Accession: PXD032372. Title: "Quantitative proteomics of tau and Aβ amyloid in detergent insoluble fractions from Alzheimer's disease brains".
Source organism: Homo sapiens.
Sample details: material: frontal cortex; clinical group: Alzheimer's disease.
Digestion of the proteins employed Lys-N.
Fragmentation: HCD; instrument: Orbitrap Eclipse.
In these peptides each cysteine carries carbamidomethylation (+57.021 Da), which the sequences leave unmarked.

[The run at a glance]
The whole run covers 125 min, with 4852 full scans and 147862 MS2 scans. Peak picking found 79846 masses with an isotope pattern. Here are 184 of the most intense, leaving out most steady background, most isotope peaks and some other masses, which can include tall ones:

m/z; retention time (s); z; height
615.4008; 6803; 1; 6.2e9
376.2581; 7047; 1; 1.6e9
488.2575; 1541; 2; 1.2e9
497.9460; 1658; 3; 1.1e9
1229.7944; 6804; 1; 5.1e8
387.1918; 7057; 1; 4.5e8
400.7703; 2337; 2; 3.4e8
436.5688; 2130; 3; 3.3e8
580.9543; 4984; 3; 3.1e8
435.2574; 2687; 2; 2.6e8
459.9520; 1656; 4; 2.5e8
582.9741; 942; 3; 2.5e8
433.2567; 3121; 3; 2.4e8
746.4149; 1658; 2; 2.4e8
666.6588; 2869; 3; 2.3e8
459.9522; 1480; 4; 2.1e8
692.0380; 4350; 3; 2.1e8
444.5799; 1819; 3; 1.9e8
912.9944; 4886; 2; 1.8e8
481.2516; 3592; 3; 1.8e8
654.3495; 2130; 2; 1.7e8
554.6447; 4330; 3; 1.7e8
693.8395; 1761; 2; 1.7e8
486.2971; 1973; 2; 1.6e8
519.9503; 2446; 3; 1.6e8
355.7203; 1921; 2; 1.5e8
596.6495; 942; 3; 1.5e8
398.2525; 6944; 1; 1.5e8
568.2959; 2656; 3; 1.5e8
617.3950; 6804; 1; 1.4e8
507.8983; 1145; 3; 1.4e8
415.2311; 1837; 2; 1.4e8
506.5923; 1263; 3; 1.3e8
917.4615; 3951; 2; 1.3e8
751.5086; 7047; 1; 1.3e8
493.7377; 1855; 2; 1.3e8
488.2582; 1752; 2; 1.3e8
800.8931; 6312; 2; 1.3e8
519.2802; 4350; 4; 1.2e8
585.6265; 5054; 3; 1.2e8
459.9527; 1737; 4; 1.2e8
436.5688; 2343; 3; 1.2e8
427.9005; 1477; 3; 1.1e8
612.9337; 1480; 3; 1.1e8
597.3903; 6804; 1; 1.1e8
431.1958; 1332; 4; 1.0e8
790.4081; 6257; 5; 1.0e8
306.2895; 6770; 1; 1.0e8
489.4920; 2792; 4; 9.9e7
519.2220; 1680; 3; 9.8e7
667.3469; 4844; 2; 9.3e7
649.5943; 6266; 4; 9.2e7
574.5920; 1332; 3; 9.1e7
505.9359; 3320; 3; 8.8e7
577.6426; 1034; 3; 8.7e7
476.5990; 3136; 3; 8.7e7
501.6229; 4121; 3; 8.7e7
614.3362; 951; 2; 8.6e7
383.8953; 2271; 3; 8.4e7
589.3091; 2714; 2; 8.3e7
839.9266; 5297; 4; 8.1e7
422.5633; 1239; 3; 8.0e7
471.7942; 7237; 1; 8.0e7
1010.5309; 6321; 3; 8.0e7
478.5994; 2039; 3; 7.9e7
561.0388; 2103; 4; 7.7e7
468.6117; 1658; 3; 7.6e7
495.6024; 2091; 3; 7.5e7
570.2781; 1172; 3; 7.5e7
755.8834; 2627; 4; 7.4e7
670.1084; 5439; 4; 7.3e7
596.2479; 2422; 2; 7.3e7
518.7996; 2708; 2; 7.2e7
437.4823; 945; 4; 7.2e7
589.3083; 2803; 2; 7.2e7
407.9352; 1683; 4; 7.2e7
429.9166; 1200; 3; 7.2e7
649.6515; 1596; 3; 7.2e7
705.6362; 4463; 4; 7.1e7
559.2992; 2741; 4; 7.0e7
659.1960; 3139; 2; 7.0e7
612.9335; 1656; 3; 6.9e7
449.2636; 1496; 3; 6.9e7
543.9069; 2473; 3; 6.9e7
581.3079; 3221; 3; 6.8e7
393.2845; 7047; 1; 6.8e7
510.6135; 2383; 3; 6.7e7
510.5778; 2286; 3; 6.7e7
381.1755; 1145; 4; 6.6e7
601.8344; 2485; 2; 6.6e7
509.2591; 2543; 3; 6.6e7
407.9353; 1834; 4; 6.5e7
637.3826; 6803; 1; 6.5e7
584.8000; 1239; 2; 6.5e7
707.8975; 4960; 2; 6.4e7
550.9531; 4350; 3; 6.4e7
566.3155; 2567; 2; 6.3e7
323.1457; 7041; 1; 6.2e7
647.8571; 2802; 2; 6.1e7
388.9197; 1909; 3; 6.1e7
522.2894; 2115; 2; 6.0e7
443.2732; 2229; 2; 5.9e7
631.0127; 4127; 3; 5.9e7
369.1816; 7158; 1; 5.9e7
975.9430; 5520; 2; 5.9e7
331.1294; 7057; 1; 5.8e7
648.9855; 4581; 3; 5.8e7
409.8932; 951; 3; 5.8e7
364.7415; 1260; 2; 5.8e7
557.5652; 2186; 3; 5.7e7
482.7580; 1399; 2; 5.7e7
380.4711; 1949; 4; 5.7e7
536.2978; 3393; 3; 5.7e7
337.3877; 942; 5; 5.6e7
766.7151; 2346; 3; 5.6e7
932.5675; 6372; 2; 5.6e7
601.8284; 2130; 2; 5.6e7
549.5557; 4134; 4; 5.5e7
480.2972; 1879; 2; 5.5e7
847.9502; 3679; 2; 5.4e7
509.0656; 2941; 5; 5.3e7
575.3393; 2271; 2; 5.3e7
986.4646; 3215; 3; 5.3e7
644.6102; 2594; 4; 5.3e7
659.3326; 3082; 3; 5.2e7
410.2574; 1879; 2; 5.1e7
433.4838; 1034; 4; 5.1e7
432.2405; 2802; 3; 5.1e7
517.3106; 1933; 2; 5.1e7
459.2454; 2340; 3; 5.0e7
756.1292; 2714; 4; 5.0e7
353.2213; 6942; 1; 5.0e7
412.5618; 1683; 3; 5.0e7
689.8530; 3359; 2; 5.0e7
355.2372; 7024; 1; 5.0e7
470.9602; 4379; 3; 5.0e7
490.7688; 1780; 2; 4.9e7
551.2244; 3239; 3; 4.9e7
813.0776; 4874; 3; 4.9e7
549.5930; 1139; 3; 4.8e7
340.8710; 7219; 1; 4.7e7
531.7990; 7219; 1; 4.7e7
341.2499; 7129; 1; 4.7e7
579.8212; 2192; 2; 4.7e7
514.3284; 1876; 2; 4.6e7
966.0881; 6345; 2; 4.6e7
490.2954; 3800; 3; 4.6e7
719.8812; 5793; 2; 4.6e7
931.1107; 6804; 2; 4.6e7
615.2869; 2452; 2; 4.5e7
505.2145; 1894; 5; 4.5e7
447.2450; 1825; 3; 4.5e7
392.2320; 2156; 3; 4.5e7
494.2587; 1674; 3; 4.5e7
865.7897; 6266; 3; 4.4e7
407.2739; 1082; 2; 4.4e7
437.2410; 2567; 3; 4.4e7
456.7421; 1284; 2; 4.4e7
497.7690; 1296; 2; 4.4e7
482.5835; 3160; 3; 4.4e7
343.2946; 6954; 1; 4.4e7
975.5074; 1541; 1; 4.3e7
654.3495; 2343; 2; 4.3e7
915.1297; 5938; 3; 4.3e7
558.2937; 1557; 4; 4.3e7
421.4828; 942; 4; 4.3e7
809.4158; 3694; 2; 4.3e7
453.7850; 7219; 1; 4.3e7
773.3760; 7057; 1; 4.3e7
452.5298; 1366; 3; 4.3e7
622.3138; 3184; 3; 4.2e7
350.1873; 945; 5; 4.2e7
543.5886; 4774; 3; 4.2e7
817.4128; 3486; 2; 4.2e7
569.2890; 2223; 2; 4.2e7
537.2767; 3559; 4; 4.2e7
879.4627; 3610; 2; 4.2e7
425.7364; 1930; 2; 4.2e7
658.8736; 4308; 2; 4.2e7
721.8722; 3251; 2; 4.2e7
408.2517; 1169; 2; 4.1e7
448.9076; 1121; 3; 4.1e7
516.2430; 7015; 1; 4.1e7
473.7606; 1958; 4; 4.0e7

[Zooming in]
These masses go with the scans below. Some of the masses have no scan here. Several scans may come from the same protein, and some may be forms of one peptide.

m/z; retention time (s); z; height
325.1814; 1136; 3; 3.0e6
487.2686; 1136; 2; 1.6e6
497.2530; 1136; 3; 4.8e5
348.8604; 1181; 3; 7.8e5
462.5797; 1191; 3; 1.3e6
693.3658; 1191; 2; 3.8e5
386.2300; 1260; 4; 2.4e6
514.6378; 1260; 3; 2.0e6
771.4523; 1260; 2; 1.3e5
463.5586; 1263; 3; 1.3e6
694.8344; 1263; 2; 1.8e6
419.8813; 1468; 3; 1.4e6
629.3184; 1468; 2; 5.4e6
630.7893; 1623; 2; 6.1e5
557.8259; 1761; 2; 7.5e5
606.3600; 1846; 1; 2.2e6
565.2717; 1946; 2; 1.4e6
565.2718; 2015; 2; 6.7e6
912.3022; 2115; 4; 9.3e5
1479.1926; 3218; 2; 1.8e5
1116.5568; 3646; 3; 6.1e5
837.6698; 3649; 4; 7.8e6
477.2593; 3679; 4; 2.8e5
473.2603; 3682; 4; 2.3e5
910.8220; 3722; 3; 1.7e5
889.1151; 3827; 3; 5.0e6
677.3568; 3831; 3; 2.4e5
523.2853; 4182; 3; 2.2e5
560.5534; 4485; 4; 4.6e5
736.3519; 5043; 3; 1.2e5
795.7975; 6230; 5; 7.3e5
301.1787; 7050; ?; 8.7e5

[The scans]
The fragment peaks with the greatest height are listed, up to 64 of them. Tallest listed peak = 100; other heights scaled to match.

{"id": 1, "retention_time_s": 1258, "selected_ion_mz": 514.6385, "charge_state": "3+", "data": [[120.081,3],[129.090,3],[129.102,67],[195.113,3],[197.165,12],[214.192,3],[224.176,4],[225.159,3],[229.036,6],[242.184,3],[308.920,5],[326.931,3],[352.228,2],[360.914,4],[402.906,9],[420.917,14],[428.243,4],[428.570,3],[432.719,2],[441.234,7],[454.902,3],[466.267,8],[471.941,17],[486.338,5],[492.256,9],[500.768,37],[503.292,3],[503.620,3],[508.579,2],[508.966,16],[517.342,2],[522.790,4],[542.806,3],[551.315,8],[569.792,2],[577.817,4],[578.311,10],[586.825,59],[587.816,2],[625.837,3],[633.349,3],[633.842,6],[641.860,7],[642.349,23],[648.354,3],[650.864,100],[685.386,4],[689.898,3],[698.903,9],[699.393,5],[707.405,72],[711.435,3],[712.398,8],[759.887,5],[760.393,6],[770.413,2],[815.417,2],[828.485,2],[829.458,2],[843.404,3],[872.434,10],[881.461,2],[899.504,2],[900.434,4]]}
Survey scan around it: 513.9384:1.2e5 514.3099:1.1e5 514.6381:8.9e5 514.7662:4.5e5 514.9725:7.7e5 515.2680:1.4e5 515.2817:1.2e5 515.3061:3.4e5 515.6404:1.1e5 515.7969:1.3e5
Fragment assignments:
| m/z | ion |
|---|---|
| 120.081 | imm F |
| 129.102 | y1-H2O |
| 214.192 | a2 |
| 224.176 | b2-H2O |
| 225.159 | b2-NH3 |
| 242.184 | b2 |
| 352.228 | b3-H2O |
| 471.941 | y12^3+ |
| 508.966 | p-NH3^3+ |
| 517.342 | y4 |
| 542.806 | y9-NH3^2+ |
| 551.315 | y9^2+ |
| 578.311 | y10-NH3^2+ |
| 586.825 | y10^2+ |
| 641.860 | y11-H2O^2+ |
| 642.349 | y11-NH3^2+ |
| 650.864 | y11^2+ |
| 698.903 | y12-NH3^2+ |
| 707.405 | y12^2+ |
Best candidate: KIQASFRGHITRK
Est. probability: 99%

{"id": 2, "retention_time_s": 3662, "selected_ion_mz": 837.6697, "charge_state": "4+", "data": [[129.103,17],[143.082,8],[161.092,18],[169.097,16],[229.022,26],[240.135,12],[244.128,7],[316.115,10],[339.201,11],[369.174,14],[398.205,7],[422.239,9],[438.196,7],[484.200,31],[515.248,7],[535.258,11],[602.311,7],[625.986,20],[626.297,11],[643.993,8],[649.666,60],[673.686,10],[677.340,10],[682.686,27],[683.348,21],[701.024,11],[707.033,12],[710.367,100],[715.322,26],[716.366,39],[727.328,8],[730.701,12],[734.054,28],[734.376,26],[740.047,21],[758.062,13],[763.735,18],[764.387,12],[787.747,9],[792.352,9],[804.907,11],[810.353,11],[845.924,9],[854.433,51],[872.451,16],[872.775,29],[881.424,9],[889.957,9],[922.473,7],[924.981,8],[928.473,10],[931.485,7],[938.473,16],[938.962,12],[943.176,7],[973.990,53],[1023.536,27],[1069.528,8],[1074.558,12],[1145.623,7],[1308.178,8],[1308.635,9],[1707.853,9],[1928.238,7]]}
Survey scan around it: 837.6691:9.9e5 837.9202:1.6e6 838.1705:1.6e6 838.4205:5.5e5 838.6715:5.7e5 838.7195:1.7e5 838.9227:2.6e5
Fragment assignments:
| m/z | ion |
|---|---|
| 143.082 | y2-H2O |
| 161.092 | y2 |
| 169.097 | int. AP |
| 240.135 | int. APA |
| 244.128 | int. TAA |
| 316.115 | int. AED |
| 339.201 | int. VPAA |
| 369.174 | int. PAAE |
| 484.200 | int. PAAED |
| 515.248 | b5 |
| 535.258 | b10^2+ |
| 602.311 | b17^3+ |
| 625.986 | b18^3+ |
| 649.666 | b19^3+ |
| 682.686 | b20^3+ |
| 683.348 | b7 |
| 715.322 | y8 |
| 716.366 | b21^3+ |
| 740.047 | b22^3+ |
| 763.735 | b23^3+ |
| 804.907 | b15^2+ |
| 845.924 | b16-NH3^2+ |
| 854.433 | b16^2+ |
| 922.473 | b9-H2O |
| 938.473 | b18^2+ |
| 973.990 | b19^2+ |
| 1023.536 | b20^2+ |
| 1069.528 | b10 |
| 1308.178 | b27-H2O^2+ |
| 1707.853 | b16 |
Best candidate: KAEDAPAKEEPKQADVPAAVTAAAATTPAAEDAAA
Est. probability: 90%

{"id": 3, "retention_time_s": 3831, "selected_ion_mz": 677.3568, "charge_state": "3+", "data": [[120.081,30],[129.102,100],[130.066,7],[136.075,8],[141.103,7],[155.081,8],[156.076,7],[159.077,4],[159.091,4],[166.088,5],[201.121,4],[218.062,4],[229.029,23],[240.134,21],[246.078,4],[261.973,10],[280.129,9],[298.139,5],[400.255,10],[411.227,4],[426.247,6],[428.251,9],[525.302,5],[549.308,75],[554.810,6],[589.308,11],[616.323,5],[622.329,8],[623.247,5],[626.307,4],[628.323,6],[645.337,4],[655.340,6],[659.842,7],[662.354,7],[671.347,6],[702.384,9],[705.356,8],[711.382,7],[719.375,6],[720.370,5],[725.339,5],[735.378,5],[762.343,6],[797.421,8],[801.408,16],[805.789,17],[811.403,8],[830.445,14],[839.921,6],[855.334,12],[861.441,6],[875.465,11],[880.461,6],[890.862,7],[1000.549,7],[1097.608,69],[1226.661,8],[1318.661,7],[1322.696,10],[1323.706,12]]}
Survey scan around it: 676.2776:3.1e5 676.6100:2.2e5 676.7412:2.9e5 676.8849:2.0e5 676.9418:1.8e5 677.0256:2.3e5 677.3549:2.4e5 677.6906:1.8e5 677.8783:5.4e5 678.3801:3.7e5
Fragment assignments:
| m/z | ion |
|---|---|
| 120.081 | imm F |
| 159.091 | imm W |
| 166.088 | y1 |
| 240.134 | y4^2+ |
| 280.129 | y2 |
| 298.139 | b3-NH3 |
| 400.255 | a4 |
| 411.227 | b4-NH3 |
| 428.251 | b4 |
| 525.302 | b5 |
| 616.323 | y10^2+ |
| 659.842 | y11^2+ |
| 671.347 | p-NH3^3+ |
| 705.356 | y6 |
| 711.382 | b6 |
| 801.408 | y13^2+ |
| 875.465 | b15^2+ |
| 1318.661 | y11 |
Best candidate: KGEIPWSQELRPEAKNF selected as M+1
Est. probability: 99%

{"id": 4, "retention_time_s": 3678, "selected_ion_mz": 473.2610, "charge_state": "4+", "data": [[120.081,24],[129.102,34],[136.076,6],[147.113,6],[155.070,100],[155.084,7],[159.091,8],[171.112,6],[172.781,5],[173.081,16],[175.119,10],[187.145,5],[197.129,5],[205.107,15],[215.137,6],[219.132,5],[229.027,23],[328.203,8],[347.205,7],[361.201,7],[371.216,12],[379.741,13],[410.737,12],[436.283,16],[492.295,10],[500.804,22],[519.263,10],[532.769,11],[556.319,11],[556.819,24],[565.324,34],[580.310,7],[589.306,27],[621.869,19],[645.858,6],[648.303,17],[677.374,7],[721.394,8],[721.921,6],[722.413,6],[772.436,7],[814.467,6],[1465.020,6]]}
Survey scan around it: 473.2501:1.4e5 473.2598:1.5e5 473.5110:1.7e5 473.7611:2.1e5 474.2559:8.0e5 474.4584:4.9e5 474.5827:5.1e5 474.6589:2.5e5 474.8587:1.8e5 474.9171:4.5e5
Fragment assignments:
| m/z | ion |
|---|---|
| 175.119 | y1 |
| 379.741 | y6^2+ |
| 436.283 | y7^2+ |
| 492.295 | y8-NH3^2+ |
| 500.804 | y8^2+ |
| 519.263 | b5 |
| 556.319 | y9-H2O^2+ |
| 565.324 | y9^2+ |
| 621.869 | y10^2+ |
| 648.303 | b6 |
| 772.436 | y13^2+ |
Best candidate: KSMTAELEELASIRRR
Est. probability: 99%

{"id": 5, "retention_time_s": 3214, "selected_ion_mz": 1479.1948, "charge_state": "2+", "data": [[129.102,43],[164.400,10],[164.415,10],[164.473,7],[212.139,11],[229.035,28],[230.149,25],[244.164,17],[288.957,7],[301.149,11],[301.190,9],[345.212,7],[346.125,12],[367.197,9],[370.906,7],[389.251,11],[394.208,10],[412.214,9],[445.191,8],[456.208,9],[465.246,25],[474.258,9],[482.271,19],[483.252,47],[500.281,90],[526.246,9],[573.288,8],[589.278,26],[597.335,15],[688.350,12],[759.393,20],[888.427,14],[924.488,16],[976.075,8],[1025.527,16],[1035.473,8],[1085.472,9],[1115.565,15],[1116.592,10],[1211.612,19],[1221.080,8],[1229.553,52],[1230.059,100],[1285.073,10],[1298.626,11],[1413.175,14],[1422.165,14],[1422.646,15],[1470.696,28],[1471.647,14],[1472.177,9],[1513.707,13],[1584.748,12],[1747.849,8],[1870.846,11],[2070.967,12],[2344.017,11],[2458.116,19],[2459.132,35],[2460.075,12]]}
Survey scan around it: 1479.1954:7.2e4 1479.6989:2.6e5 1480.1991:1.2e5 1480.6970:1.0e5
Fragment assignments:
| m/z | ion |
|---|---|
| 212.139 | int. TK-H2O |
| 230.149 | int. TK |
| 244.164 | y2 |
| 301.149 | int. TAQ |
| 301.190 | b3 |
| 345.212 | y3 |
| 346.125 | int. DET |
| 394.208 | int. AQPP |
| 445.191 | int. VDET |
| 474.258 | y4 |
| 482.271 | b5-H2O |
| 483.252 | b5-NH3 |
| 500.281 | b5 |
| 589.278 | y5 |
| 597.335 | b6 |
| 688.350 | y6 |
| 759.393 | y7 |
| 888.427 | y8 |
| 924.488 | b9 |
| 1025.527 | b10 |
| 1035.473 | b20^2+ |
| 1115.565 | y10 |
| 1211.612 | b12 |
| 1229.553 | y23^2+ |
| 1230.059 | y23^2+ 13C |
| 1285.073 | y24-NH3^2+ |
| 1298.626 | b13 |
| 1413.175 | b27-NH3^2+ |
| 1470.696 | p-NH3^2+ |
| 1513.707 | b15 |
| 1584.748 | b16 |
| 2344.017 | y22-NH3 |
| 2458.116 | y23 |
| 2459.132 | y23 13C |
Best candidate: KATAQPPTETGESSQAEENIEAVDETKP
Est. probability: 99%

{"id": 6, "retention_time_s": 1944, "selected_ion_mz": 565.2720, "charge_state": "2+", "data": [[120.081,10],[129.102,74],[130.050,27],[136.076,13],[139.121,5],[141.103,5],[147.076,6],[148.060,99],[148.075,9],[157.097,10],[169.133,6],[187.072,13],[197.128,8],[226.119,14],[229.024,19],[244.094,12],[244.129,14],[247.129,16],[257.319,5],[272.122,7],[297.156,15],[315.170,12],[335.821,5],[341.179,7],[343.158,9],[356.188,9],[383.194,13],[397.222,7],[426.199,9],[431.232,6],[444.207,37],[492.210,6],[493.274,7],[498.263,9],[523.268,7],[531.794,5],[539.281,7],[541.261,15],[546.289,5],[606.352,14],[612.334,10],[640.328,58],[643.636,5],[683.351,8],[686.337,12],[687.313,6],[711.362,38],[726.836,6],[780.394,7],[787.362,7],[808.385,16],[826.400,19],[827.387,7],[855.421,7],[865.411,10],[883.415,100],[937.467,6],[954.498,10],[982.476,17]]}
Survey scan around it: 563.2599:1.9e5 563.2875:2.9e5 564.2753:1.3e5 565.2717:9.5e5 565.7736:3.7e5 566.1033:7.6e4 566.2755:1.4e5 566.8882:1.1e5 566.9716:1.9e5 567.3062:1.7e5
Fragment assignments:
| m/z | ion |
|---|---|
| 129.102 | int. GV-CO |
| 130.050 | y1-H2O |
| 148.060 | y1 |
| 157.097 | int. GV |
| 169.133 | int. PV-CO |
| 187.072 | int. AD |
| 197.128 | int. PV |
| 226.119 | b2-H2O |
| 244.094 | int. ADG |
| 244.129 | b2 |
| 247.129 | y2 |
| 272.122 | int. DGV |
| 343.158 | int. VADG |
| 356.188 | b7^2+ |
| 383.194 | int. PVAD |
| 426.199 | b4-H2O |
| 444.207 | b4 |
| 539.281 | int. PVADGV |
| 541.261 | b5 |
| 612.334 | a6 |
| 640.328 | b6 |
| 686.337 | y7 |
| 711.362 | b7 |
| 808.385 | b8-H2O |
| 826.400 | b8 |
| 855.421 | a9 |
| 865.411 | b9-H2O |
| 883.415 | b9 |
| 982.476 | b10 |
Best candidate: KDEAPVADGVE
Est. probability: 99%

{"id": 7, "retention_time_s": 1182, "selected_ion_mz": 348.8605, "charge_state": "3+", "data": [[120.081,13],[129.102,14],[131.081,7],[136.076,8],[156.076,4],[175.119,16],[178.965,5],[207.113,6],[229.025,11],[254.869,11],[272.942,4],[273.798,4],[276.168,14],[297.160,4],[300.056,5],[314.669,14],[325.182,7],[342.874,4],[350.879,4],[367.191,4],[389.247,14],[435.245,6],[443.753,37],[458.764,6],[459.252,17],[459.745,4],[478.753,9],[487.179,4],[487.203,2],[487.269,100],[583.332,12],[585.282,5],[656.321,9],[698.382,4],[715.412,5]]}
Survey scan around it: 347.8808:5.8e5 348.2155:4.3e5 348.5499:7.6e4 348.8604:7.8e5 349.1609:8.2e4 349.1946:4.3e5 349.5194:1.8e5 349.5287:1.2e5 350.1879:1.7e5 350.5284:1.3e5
Fragment assignments:
| m/z | ion |
|---|---|
| 120.081 | imm F |
| 131.081 | a2 |
| 175.119 | y1 |
| 276.168 | y2 |
| 325.182 | y8^3+ |
| 389.247 | y3 |
| 435.245 | y7-NH3^2+ |
| 443.753 | y7^2+ |
| 478.753 | y8-NH3^2+ |
| 487.269 | y8^2+ |
| 583.332 | y5 |
| 656.321 | b6 |
Best candidate: ASFRGHITR
Est. probability: 99%

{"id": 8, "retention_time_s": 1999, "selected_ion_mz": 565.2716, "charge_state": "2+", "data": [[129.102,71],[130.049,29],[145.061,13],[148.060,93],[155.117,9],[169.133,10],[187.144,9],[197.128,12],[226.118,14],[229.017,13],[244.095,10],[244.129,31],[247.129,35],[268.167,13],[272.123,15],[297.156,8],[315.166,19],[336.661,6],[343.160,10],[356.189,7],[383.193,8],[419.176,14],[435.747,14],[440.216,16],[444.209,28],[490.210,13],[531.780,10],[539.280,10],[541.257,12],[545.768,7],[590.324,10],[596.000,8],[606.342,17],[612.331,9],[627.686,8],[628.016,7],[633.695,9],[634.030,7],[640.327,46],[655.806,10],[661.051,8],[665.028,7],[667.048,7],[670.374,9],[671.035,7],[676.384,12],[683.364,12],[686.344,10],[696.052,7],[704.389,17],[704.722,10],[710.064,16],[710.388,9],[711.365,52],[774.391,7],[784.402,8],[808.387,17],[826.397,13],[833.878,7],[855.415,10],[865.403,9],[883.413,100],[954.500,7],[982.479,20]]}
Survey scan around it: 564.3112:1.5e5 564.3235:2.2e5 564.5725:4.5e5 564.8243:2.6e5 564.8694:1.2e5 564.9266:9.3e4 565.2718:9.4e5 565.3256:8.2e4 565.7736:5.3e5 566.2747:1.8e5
Same precursor as scan 6. Recurring here: that scan's b7, b7^2+, b8, b9, b10, y1, y2 and y7.
Fragment assignments:
| m/z | ion |
|---|---|
| 130.049 | y1-H2O |
| 148.060 | y1 |
| 169.133 | int. PV-CO |
| 197.128 | int. PV |
| 226.118 | b2-H2O |
| 244.129 | b2 |
| 247.129 | y2 |
| 268.167 | int. APV |
| 272.123 | int. DGV |
| 343.160 | int. VADG |
| 356.189 | b7^2+ |
| 383.193 | int. PVAD |
| 419.176 | y4 |
| 440.216 | int. PVADG |
| 444.209 | b4 |
| 490.210 | y5 |
| 539.280 | int. PVADGV |
| 541.257 | b5 |
| 612.331 | a6 |
| 640.327 | b6 |
| 686.344 | y7 |
| 711.365 | b7 |
| 808.387 | b8-H2O |
| 826.397 | b8 |
| 855.415 | a9 |
| 865.403 | b9-H2O |
| 883.413 | b9 |
| 982.479 | b10 |
Best candidate: KDEAPVADGVE
Est. probability: 98%

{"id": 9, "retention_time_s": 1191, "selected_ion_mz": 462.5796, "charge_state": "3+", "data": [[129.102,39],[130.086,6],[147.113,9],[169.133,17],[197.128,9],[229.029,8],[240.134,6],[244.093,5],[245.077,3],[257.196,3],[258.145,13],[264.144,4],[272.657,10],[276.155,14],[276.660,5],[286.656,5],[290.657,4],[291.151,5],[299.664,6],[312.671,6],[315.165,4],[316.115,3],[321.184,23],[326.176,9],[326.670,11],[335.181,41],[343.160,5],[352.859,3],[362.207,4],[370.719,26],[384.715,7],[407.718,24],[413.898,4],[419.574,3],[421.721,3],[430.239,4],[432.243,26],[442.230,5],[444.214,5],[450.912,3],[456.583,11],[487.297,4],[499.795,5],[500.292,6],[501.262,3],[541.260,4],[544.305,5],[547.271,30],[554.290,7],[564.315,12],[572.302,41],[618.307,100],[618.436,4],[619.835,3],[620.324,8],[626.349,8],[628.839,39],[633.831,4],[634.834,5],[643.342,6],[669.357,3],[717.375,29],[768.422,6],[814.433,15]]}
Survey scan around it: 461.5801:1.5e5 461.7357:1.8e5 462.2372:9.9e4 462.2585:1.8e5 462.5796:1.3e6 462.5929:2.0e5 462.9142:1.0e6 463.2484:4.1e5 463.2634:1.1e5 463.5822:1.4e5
Fragment assignments:
| m/z | ion |
|---|---|
| 129.102 | b2^2+ |
| 130.086 | y1-NH3 |
| 147.113 | y1 |
| 169.133 | int. PV-CO |
| 197.128 | int. PV |
| 244.093 | int. ADG |
| 245.077 | int. DE |
| 257.196 | b2 |
| 258.145 | y2-H2O |
| 276.155 | y2 |
| 286.656 | b5^2+ |
| 316.115 | int. DEA |
| 326.176 | b6-H2O^2+ |
| 326.670 | b6-NH3^2+ |
| 335.181 | b6^2+ |
| 343.160 | int. VADG |
| 384.715 | b7^2+ |
| 407.718 | y8^2+ |
| 432.243 | y4 |
| 501.262 | b4 |
| 544.305 | a5 |
| 547.271 | y5 |
| 554.290 | b5-H2O |
| 572.302 | b5 |
| 618.307 | y6 |
| 669.357 | b6 |
| 717.375 | y7 |
| 768.422 | b7 |
| 814.433 | y8 |
Best candidate: KKDEAPVADGVEK
Est. probability: 99%

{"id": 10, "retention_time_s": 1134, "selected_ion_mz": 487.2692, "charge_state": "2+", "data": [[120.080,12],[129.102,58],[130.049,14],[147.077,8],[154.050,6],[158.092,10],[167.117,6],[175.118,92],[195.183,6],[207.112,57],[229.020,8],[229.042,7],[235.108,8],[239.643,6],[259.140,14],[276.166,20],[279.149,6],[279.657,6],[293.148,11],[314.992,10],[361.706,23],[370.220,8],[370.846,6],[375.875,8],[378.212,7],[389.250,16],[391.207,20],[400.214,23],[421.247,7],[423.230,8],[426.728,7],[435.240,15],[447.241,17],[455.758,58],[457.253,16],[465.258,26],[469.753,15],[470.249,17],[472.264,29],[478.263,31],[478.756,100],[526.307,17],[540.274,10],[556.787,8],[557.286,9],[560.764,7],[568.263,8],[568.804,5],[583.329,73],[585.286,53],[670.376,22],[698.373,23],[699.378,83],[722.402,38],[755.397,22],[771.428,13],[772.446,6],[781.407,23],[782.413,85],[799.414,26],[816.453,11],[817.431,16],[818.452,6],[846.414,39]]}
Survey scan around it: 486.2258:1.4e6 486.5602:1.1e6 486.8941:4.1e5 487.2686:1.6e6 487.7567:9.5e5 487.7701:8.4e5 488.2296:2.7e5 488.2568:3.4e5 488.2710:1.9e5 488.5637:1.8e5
Against scan 7, the neutral mass is about 71.04 Da lighter. The peaks in common include that scan's y1, y2, y3 and y5. Moved by the same mass: scan 7's b6 to 585.286 (b5 here).
Fragment assignments:
| m/z | ion |
|---|---|
| 120.080 | imm F |
| 158.092 | y1-NH3 |
| 175.118 | y1 |
| 207.112 | a2 |
| 235.108 | b2 |
| 259.140 | y2-NH3 |
| 276.166 | y2 |
| 293.148 | b5^2+ |
| 361.706 | y6-NH3^2+ |
| 370.220 | y6^2+ |
| 389.250 | y3 |
| 391.207 | b3 |
| 400.214 | b7^2+ |
| 435.240 | y7-NH3^2+ |
| 478.263 | p-H2O^2+ |
| 478.756 | p-NH3^2+ |
| 526.307 | y4 |
| 568.263 | b5-NH3 |
| 583.329 | y5 |
| 585.286 | b5 |
| 670.376 | a6 |
| 698.373 | b6 |
| 722.402 | y6-NH3 |
| 771.428 | a7 |
| 781.407 | b7-H2O |
| 799.414 | b7 |
Best candidate: SFRGHITR
Est. probability: 99%

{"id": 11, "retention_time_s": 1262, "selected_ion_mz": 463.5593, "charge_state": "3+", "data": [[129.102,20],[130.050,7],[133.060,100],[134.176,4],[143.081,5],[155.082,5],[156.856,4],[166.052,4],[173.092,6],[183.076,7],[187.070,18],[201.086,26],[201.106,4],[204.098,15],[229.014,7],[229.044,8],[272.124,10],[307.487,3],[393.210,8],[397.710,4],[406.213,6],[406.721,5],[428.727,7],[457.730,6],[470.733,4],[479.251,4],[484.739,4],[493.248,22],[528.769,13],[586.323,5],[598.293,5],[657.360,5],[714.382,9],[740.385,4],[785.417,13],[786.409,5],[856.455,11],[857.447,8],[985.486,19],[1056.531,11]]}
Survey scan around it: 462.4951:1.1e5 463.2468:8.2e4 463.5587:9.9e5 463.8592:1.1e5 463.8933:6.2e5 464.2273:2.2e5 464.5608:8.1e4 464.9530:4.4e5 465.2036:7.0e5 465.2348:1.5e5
Fragment assignments:
| m/z | ion |
|---|---|
| 129.102 | b2^2+ |
| 133.060 | y1 |
| 143.081 | int. AA |
| 173.092 | int. AE-CO |
| 183.076 | int. AE-H2O |
| 187.070 | y2-NH3 |
| 201.086 | int. AE |
| 204.098 | y2 |
| 272.124 | int. AAE |
| 393.210 | b7^2+ |
| 428.727 | b8^2+ |
| 484.739 | b9-NH3^2+ |
| 493.248 | b9^2+ |
| 528.769 | b10^2+ |
| 586.323 | b5 |
| 714.382 | b6 |
| 785.417 | b7 |
| 856.455 | b8 |
| 985.486 | b9 |
| 1056.531 | b10 |
Best candidate: KKDDVQAAEAEAN
Est. probability: 99%

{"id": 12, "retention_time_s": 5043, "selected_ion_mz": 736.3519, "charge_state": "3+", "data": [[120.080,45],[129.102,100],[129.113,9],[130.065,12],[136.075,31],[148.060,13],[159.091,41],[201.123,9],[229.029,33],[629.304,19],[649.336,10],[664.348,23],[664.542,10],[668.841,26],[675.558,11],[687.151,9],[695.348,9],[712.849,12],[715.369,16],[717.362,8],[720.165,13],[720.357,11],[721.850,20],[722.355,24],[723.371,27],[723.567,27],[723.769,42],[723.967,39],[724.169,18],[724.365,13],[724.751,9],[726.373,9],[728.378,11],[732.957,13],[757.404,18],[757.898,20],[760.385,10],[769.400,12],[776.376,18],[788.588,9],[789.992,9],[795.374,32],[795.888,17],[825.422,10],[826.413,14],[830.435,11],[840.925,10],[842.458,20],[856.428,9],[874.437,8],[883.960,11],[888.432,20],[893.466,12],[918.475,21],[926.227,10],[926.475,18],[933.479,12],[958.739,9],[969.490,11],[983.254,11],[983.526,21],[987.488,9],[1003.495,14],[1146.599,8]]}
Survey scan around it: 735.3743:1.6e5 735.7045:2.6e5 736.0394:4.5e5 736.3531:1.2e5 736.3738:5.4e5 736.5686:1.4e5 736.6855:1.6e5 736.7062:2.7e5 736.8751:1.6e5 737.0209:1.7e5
Fragment assignments:
| m/z | ion |
|---|---|
| 120.080 | imm F |
| 148.060 | y1 |
| 159.091 | imm W |
| 712.849 | b14-H2O^2+ |
| 721.850 | b14^2+ |
| 722.355 | b14^2+ 13C |
| 769.400 | b7 |
| 795.374 | b15^2+ |
| 856.428 | b8 |
| 888.432 | b16^2+ |
Best candidate: KEGFGHLSPTGTTEFWLGNE
Est. probability: 90%

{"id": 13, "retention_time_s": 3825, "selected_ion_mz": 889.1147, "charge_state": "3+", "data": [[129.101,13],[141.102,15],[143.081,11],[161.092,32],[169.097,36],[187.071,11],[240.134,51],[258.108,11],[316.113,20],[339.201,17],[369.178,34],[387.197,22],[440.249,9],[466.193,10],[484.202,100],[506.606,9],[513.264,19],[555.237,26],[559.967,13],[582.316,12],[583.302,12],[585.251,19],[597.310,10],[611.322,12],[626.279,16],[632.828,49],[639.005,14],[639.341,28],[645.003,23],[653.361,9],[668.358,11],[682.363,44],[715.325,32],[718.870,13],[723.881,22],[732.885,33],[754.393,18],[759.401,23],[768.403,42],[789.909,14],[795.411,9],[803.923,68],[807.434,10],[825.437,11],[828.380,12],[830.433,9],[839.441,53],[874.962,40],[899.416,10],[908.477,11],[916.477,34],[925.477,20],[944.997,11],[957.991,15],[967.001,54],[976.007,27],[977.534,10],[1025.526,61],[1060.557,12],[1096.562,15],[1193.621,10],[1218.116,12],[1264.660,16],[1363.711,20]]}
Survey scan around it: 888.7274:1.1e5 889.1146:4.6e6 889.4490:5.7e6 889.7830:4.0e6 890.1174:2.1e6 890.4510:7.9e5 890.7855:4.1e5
Against scan 2, this peptide measures about 682.33 Da lighter. Shared peaks include scan 2's y2 and y8. Moved by the same mass, divided by the ion's charge: that scan's b16 to 1025.526 (b9 here), b16^2+ to 513.264 (b9^2+ here), b18^2+ to 597.310 (b11^2+ here), b19^2+ to 632.828 (b12^2+ here), b20^2+ to 682.363 (b13^2+ here).
Fragment assignments:
| m/z | ion |
|---|---|
| 141.102 | int. PA-CO |
| 143.081 | y2-H2O |
| 161.092 | y2 |
| 169.097 | int. PA |
| 187.071 | int. AD |
| 240.134 | b2-H2O |
| 258.108 | int. DAA |
| 316.113 | int. AED |
| 339.201 | int. VPAA |
| 369.178 | b3-H2O |
| 440.249 | int. PAAVT |
| 484.202 | int. PAAED |
| 513.264 | b9^2+ |
| 555.237 | int. PAAEDA |
| 597.310 | b11^2+ |
| 632.828 | b12^2+ |
| 639.341 | int. PKQADV |
| 682.363 | b13^2+ |
| 715.325 | y8 |
| 723.881 | b14-H2O^2+ |
| 732.885 | b14^2+ |
| 759.401 | b15-H2O^2+ |
| 768.403 | b15^2+ |
| 795.411 | b16-NH3^2+ |
| 803.923 | b16^2+ |
| 830.433 | b17-H2O^2+ |
| 839.441 | b17^2+ |
| 874.962 | b18^2+ |
| 899.416 | y10-H2O |
| 916.477 | b19-H2O^2+ |
| 925.477 | b19^2+ |
| 967.001 | b20-H2O^2+ |
| 976.007 | b20^2+ |
| 1025.526 | b9 |
| 1193.621 | b11 |
| 1264.660 | b12 |
| 1363.711 | b13 |
Best candidate: KEEPKQADVPAAVTAAAATTPAAEDAAA
Est. probability: 90%

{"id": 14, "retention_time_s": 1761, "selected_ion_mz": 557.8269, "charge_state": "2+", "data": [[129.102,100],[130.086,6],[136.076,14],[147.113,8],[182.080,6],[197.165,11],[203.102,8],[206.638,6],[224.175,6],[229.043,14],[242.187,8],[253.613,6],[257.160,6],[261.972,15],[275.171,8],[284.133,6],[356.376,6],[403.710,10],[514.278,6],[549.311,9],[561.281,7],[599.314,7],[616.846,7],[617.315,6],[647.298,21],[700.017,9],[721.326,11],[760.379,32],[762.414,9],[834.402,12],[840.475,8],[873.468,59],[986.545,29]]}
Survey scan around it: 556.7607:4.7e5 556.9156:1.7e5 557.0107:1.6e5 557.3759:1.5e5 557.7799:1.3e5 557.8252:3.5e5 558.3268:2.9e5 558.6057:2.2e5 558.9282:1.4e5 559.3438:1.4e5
Fragment assignments:
| m/z | ion |
|---|---|
| 129.102 | y1-H2O |
| 130.086 | y1-NH3 |
| 147.113 | y1 |
| 224.175 | b2-H2O |
| 242.187 | b2 |
| 257.160 | y2-H2O |
| 275.171 | y2 |
| 549.311 | p-NH3^2+ |
| 647.298 | y5 |
| 760.379 | y6 |
| 840.475 | b7 |
| 873.468 | y7 |
| 986.545 | y8 |
Best candidate: KLLLDQEQK
Est. probability: 99%

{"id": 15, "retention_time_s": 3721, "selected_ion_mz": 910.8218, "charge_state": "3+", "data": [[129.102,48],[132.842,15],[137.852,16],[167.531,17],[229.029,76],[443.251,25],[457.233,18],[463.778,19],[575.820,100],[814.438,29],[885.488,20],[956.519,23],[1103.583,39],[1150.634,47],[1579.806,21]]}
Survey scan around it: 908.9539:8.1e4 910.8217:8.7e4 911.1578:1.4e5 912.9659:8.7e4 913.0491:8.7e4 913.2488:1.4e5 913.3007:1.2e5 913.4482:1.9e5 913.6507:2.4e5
Fragment assignments:
| m/z | ion |
|---|---|
| 443.251 | y9^2+ |
| 575.820 | y12^2+ |
| 885.488 | y9 |
| 956.519 | y10 |
| 1103.583 | b13 |
| 1150.634 | y12 |
| 1579.806 | b19 |
Best candidate: KISPSGPGGPGPAPGPGPAPPAPPAPPPRGP selected as M+1
Est. probability: 60%

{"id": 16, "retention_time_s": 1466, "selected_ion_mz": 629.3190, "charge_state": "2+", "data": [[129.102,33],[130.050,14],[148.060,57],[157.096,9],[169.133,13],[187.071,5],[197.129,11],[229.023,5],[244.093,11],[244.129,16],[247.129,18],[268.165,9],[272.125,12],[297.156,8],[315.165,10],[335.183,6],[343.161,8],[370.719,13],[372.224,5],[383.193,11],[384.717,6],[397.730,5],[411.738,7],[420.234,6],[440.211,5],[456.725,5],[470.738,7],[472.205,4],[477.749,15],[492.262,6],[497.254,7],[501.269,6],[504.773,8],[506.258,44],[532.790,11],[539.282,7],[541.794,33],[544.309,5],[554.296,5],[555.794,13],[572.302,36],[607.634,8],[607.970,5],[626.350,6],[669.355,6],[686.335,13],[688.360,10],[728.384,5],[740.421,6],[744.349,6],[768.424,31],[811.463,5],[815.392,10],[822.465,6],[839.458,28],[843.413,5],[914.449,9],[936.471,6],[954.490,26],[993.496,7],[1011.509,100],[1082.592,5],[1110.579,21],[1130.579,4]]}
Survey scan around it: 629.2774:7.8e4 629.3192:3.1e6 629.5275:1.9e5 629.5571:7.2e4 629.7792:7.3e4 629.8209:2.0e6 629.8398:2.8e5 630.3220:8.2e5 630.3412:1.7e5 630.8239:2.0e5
Against scan 9, the neutral mass is about 128.09 Da lighter. Recurring here: that scan's b4, b5, b6, b6^2+, b7 and b7^2+. Shifted by that mass: scan 9's y2 to 148.060 (y1 here), y8 to 686.335 (y7 here).
Fragment assignments:
| m/z | ion |
|---|---|
| 129.102 | int. GV-CO |
| 130.050 | y1-H2O |
| 148.060 | y1 |
| 157.096 | int. GV |
| 169.133 | int. PV-CO |
| 187.071 | int. AD |
| 197.129 | int. PV |
| 244.093 | int. ADG |
| 244.129 | int. KD |
| 247.129 | y2 |
| 268.165 | int. APV |
| 272.125 | int. DGV |
| 335.183 | b6^2+ |
| 343.161 | int. VADG |
| 372.224 | b3 |
| 383.193 | int. PVAD |
| 384.717 | b7^2+ |
| 420.234 | b8^2+ |
| 440.211 | int. PVADG |
| 472.205 | y5-H2O |
| 477.749 | b9^2+ |
| 497.254 | b10-H2O^2+ |
| 501.269 | b4 |
| 506.258 | b10^2+ |
| 539.282 | int. PVADGV |
| 544.309 | a5 |
| 554.296 | b5-H2O |
| 555.794 | b11^2+ |
| 572.302 | b5 |
| 669.355 | b6 |
| 686.335 | y7 |
| 768.424 | b7 |
| 811.463 | a8 |
| 839.458 | b8 |
| 936.471 | b9-H2O |
| 954.490 | b9 |
| 993.496 | b10-H2O |
| 1011.509 | b10 |
| 1110.579 | b11 |
Best candidate: KKDEAPVADGVE
Est. probability: 99%

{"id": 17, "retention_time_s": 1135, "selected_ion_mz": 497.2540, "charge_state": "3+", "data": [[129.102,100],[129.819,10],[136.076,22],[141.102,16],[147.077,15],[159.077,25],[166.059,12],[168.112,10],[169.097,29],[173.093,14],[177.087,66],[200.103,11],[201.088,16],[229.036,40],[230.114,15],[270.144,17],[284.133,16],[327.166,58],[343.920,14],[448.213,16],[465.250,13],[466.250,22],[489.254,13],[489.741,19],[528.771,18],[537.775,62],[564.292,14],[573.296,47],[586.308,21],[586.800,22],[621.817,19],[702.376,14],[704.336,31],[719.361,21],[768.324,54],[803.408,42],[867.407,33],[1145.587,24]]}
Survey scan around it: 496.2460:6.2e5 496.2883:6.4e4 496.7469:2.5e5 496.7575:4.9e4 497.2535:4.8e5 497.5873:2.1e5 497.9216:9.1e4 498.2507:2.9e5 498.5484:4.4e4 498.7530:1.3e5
Fragment assignments:
| m/z | ion |
|---|---|
| 129.102 | b2^2+ |
| 141.102 | int. AP-CO |
| 159.077 | y2-H2O |
| 169.097 | int. AP |
| 173.093 | int. TA |
| 177.087 | y2 |
| 201.088 | int. AE |
| 230.114 | y3-H2O |
| 270.144 | int. PAT |
| 327.166 | y4-H2O |
| 528.771 | b11-H2O^2+ |
| 537.775 | b11^2+ |
| 564.292 | b12-H2O^2+ |
| 573.296 | b12^2+ |
| 621.817 | b13^2+ |
| 702.376 | b7 |
| 1145.587 | b12 |
Best candidate: KKGEGTTTAEAAPATG
Est. probability: 90%

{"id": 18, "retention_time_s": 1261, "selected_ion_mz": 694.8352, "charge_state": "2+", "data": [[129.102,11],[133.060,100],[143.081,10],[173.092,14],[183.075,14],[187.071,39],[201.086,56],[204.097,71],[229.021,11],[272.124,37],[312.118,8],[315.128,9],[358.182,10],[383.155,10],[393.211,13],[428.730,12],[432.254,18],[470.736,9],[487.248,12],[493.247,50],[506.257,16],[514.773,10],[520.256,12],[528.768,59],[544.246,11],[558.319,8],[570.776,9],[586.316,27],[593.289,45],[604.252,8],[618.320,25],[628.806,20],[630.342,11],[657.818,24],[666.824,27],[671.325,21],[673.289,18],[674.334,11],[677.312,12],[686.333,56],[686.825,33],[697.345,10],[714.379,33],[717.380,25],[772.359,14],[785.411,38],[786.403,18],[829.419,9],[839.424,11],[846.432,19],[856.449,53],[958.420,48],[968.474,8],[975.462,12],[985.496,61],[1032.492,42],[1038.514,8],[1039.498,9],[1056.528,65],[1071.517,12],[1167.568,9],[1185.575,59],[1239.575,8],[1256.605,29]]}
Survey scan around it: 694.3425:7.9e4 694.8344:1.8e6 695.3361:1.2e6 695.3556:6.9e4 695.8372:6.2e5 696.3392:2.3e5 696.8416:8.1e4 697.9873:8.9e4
The same neutral mass as scan 11, in a different charge state and at about the same time. Recurring here: scan 11's b8, b8^2+, b9, b9^2+, b10, b10^2+, y1 and y2.
Fragment assignments:
| m/z | ion |
|---|---|
| 133.060 | y1 |
| 143.081 | int. AA |
| 173.092 | int. AE-CO |
| 183.075 | int. AE-H2O |
| 187.071 | y2-NH3 |
| 201.086 | int. AE |
| 204.097 | y2 |
| 272.124 | int. AAE |
| 315.128 | y3-H2O |
| 393.211 | b7^2+ |
| 428.730 | b8^2+ |
| 487.248 | b4 |
| 493.247 | b9^2+ |
| 520.256 | b10-NH3^2+ |
| 528.768 | b10^2+ |
| 558.319 | a5 |
| 586.316 | b5 |
| 593.289 | b11^2+ |
| 604.252 | y6 |
| 628.806 | b12^2+ |
| 697.345 | b6-NH3 |
| 714.379 | b6 |
| 785.411 | b7 |
| 839.424 | b8-NH3 |
| 856.449 | b8 |
| 968.474 | b9-NH3 |
| 985.496 | b9 |
| 1038.514 | b10-H2O |
| 1039.498 | b10-NH3 |
| 1056.528 | b10 |
| 1167.568 | b11-H2O |
| 1185.575 | b11 |
| 1239.575 | b12-NH3 |
| 1256.605 | b12 |
Best candidate: KKDDVQAAEAEAN
Est. probability: 99%

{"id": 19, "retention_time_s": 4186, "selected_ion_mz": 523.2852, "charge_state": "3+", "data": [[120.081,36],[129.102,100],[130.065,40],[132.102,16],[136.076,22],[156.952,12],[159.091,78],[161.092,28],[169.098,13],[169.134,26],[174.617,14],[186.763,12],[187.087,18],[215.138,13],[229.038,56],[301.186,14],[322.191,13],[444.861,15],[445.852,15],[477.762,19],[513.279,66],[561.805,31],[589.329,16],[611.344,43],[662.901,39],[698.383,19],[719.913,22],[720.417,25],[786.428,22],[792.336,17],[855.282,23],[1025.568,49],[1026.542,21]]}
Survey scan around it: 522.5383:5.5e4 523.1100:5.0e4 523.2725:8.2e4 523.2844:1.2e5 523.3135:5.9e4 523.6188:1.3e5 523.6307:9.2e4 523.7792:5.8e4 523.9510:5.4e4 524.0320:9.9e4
Fragment assignments:
| m/z | ion |
|---|---|
| 159.091 | imm W |
| 161.092 | y2 |
| 477.762 | b8^2+ |
| 513.279 | b9^2+ |
| 561.805 | b10^2+ |
| 611.344 | b11^2+ |
| 786.428 | b6 |
| 1025.568 | b9 |
Best candidate: KCLRLDPAAPVWAA
Est. probability: 90%

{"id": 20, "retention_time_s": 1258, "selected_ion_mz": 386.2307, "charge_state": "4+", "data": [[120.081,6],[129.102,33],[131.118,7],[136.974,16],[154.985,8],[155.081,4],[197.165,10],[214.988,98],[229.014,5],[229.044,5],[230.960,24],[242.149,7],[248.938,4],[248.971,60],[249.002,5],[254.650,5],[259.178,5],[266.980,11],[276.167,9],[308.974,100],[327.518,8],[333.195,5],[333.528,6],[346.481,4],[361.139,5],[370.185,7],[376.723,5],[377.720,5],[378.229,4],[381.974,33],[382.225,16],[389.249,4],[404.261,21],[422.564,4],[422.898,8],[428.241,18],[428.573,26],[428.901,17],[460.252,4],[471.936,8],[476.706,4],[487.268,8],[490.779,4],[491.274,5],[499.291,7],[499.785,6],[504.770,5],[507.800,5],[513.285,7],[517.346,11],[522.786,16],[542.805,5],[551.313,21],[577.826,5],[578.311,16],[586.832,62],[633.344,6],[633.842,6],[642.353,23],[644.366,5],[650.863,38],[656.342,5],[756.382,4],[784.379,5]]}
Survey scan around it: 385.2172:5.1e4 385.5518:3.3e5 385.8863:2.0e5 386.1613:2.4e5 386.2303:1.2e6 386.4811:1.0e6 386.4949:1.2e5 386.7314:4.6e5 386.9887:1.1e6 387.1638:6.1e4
Same neutral mass as scan 1, in a different charge state and at about the same time. The peaks in common include scan 1's y4, y9^2+, y10^2+, y11^2+ and y12^3+.
Fragment assignments:
| m/z | ion |
|---|---|
| 120.081 | imm F |
| 129.102 | y1-H2O |
| 259.178 | y4^2+ |
| 381.974 | p-NH3^4+ |
| 382.225 | p-NH3^4+ 13C |
| 404.261 | y3 |
| 471.936 | y12^3+ |
| 499.291 | y8-NH3^2+ |
| 504.770 | b9-NH3^2+ |
| 507.800 | y8^2+ |
| 513.285 | b9^2+ |
| 517.346 | y4 |
| 542.805 | y9-NH3^2+ |
| 551.313 | y9^2+ |
| 577.826 | y10-H2O^2+ |
| 586.832 | y10^2+ |
| 642.353 | y11-NH3^2+ |
| 650.863 | y11^2+ |
Best candidate: KIQASFRGHITRK
Est. probability: 99%

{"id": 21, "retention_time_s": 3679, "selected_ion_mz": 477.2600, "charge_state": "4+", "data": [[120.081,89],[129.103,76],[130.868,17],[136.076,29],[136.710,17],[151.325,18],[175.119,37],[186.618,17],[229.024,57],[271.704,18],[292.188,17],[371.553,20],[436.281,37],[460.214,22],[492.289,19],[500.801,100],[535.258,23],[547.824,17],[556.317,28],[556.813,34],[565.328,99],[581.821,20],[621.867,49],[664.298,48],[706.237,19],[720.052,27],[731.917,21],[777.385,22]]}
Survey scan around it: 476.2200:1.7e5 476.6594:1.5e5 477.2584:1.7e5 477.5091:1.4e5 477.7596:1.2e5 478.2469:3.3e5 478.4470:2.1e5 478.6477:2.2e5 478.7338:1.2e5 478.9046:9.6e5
Compared with scan 4, this peptide measures about 16.00 Da heavier. Recurring here: that scan's y1, y7^2+, y8^2+, y9^2+ and y10^2+. Shifted by that mass: that scan's b5 to 535.258, b6 to 664.298.
Fragment assignments:
| m/z | ion |
|---|---|
| 175.119 | y1 |
| 292.188 | y4-NH3^2+ |
| 436.281 | y7^2+ |
| 492.289 | y8-NH3^2+ |
| 500.801 | y8^2+ |
| 535.258 | b5 |
| 556.317 | y9-H2O^2+ |
| 556.813 | y9-NH3^2+ |
| 565.328 | y9^2+ |
| 621.867 | y10^2+ |
| 664.298 | b6 |
| 777.385 | b7 |
Best candidate: KSM[+15.9949]TAELEELASIRRR
Est. probability: 90%

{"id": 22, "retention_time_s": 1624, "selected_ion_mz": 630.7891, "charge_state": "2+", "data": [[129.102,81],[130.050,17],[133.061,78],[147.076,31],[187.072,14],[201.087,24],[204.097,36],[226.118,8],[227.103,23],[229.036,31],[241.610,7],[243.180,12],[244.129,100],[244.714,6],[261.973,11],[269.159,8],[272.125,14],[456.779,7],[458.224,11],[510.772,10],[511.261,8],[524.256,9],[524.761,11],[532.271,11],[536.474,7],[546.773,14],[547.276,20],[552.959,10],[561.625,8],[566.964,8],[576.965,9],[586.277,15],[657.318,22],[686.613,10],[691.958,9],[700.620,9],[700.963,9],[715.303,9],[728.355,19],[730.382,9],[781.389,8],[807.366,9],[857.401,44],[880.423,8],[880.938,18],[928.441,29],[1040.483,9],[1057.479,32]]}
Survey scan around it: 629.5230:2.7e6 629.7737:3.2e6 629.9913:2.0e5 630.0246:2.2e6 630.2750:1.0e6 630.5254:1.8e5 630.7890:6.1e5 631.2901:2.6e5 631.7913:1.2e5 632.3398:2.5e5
Relative to scan 18, this peptide measures about 128.09 Da lighter. The peaks in common include that scan's y1 and y2. Shifted by that mass: that scan's b5 to 458.224 (b4 here), b6 to 586.277 (b5 here), b7 to 657.318 (b6 here), b8 to 728.355 (b7 here), b9 to 857.401 (b8 here).
Fragment assignments:
| m/z | ion |
|---|---|
| 133.061 | y1 |
| 187.072 | y2-NH3 |
| 201.087 | int. AE |
| 204.097 | y2 |
| 226.118 | b2-H2O |
| 227.103 | b2-NH3 |
| 244.129 | b2 |
| 272.125 | int. AAE |
| 458.224 | b4 |
| 586.277 | b5 |
| 657.318 | b6 |
| 728.355 | b7 |
| 857.401 | b8 |
| 928.441 | b9 |
| 1057.479 | b10 |
Best candidate: KDDVQAAEAEAN
Est. probability: 99%

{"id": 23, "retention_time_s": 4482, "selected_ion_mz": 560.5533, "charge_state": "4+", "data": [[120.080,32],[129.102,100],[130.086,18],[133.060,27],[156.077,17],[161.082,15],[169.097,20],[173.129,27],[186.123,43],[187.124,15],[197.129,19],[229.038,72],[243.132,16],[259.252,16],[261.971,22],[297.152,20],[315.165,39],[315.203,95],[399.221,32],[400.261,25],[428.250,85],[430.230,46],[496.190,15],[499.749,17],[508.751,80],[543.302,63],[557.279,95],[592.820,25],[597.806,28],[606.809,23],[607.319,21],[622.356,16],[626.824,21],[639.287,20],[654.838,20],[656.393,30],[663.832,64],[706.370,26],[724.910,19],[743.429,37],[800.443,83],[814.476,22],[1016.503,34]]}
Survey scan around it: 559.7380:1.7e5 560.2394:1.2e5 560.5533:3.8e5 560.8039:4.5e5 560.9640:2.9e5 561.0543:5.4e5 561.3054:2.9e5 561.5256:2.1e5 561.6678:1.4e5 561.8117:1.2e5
Fragment assignments:
| m/z | ion |
|---|---|
| 129.102 | y1-H2O |
| 130.086 | y1-NH3 |
| 169.097 | int. PA |
| 197.129 | int. PV |
| 315.165 | int. GLGS |
| 315.203 | y3 |
| 430.230 | y4 |
| 499.749 | b9-H2O^2+ |
| 508.751 | b9^2+ |
| 557.279 | b10^2+ |
| 597.806 | b11-H2O^2+ |
| 606.809 | b11^2+ |
| 654.838 | b13-H2O^2+ |
| 656.393 | y6 |
| 663.832 | b13^2+ |
| 743.429 | y7 |
| 800.443 | y8 |
| 1016.503 | b9 |
Best candidate: KDTRSLGEEPVGGLGSLLDPAK
Est. probability: 90%

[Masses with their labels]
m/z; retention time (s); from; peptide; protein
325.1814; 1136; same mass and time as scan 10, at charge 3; SFRGHITR; GAP43
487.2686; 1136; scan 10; SFRGHITR; GAP43
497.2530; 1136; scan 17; KKGEGTTTAEAAPATG; GAP43
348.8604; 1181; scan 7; ASFRGHITR; GAP43
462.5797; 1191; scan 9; KKDEAPVADGVEK; GAP43
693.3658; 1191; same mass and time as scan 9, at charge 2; KKDEAPVADGVEK; GAP43
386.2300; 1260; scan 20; KIQASFRGHITRK; GAP43
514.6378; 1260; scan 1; KIQASFRGHITRK; GAP43
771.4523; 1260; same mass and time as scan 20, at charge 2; KIQASFRGHITRK; GAP43
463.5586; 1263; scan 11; KKDDVQAAEAEAN; GAP43
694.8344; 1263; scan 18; KKDDVQAAEAEAN; GAP43
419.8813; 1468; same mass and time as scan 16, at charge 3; KKDEAPVADGVE; GAP43
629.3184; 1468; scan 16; KKDEAPVADGVE; GAP43
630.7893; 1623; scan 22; KDDVQAAEAEAN; GAP43
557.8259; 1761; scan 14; KLLLDQEQK; DNAJC8
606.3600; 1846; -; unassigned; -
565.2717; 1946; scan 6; KDEAPVADGVE; GAP43
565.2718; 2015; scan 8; KDEAPVADGVE; GAP43
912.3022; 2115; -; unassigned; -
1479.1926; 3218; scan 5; KATAQPPTETGESSQAEENIEAVDETKP; GAP43
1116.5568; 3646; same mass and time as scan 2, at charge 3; KAEDAPAKEEPKQADVPAAVTAAAATTPAAEDAAA; GAP43
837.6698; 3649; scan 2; KAEDAPAKEEPKQADVPAAVTAAAATTPAAEDAAA; GAP43
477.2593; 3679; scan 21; KSM[+15.9949]TAELEELASIRRR; SHANK3
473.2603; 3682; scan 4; KSMTAELEELASIRRR; SHANK3
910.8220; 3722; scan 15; KISPSGPGGPGPAPGPGPAPPAPPAPPPRGP selected as M+1 (uncertain); SHANK3, if the peptide is right
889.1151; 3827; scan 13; KEEPKQADVPAAVTAAAATTPAAEDAAA; GAP43
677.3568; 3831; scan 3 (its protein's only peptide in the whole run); KGEIPWSQELRPEAKNF selected as M+1; PDPK1 (rests on one peptide)
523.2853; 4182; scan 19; KCLRLDPAAPVWAA; SHANK3
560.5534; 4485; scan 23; KDTRSLGEEPVGGLGSLLDPAK; SHANK3
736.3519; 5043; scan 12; KEGFGHLSPTGTTEFWLGNE; FGG
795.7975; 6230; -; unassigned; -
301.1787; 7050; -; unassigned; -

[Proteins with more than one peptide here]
- Scans 1, 2, 5, 6, 7, 8, 9, 10, 11, 13, 16, 17, 18, 20 and 22: 12 peptides of Neuromodulin (GAP43, P17677). These scans cover residues 37-49, 55-95 and 155-217 of its 238 residues.
- Scans 4, 19, 21 and 23: 3 peptides of SH3 and multiple ankyrin repeat domains protein 3 (SHANK3, Q9BYB0). These scans cover residues 97-110, 769-784 and 1581-1602 of its 1806 residues. Scan 15 may belong here too.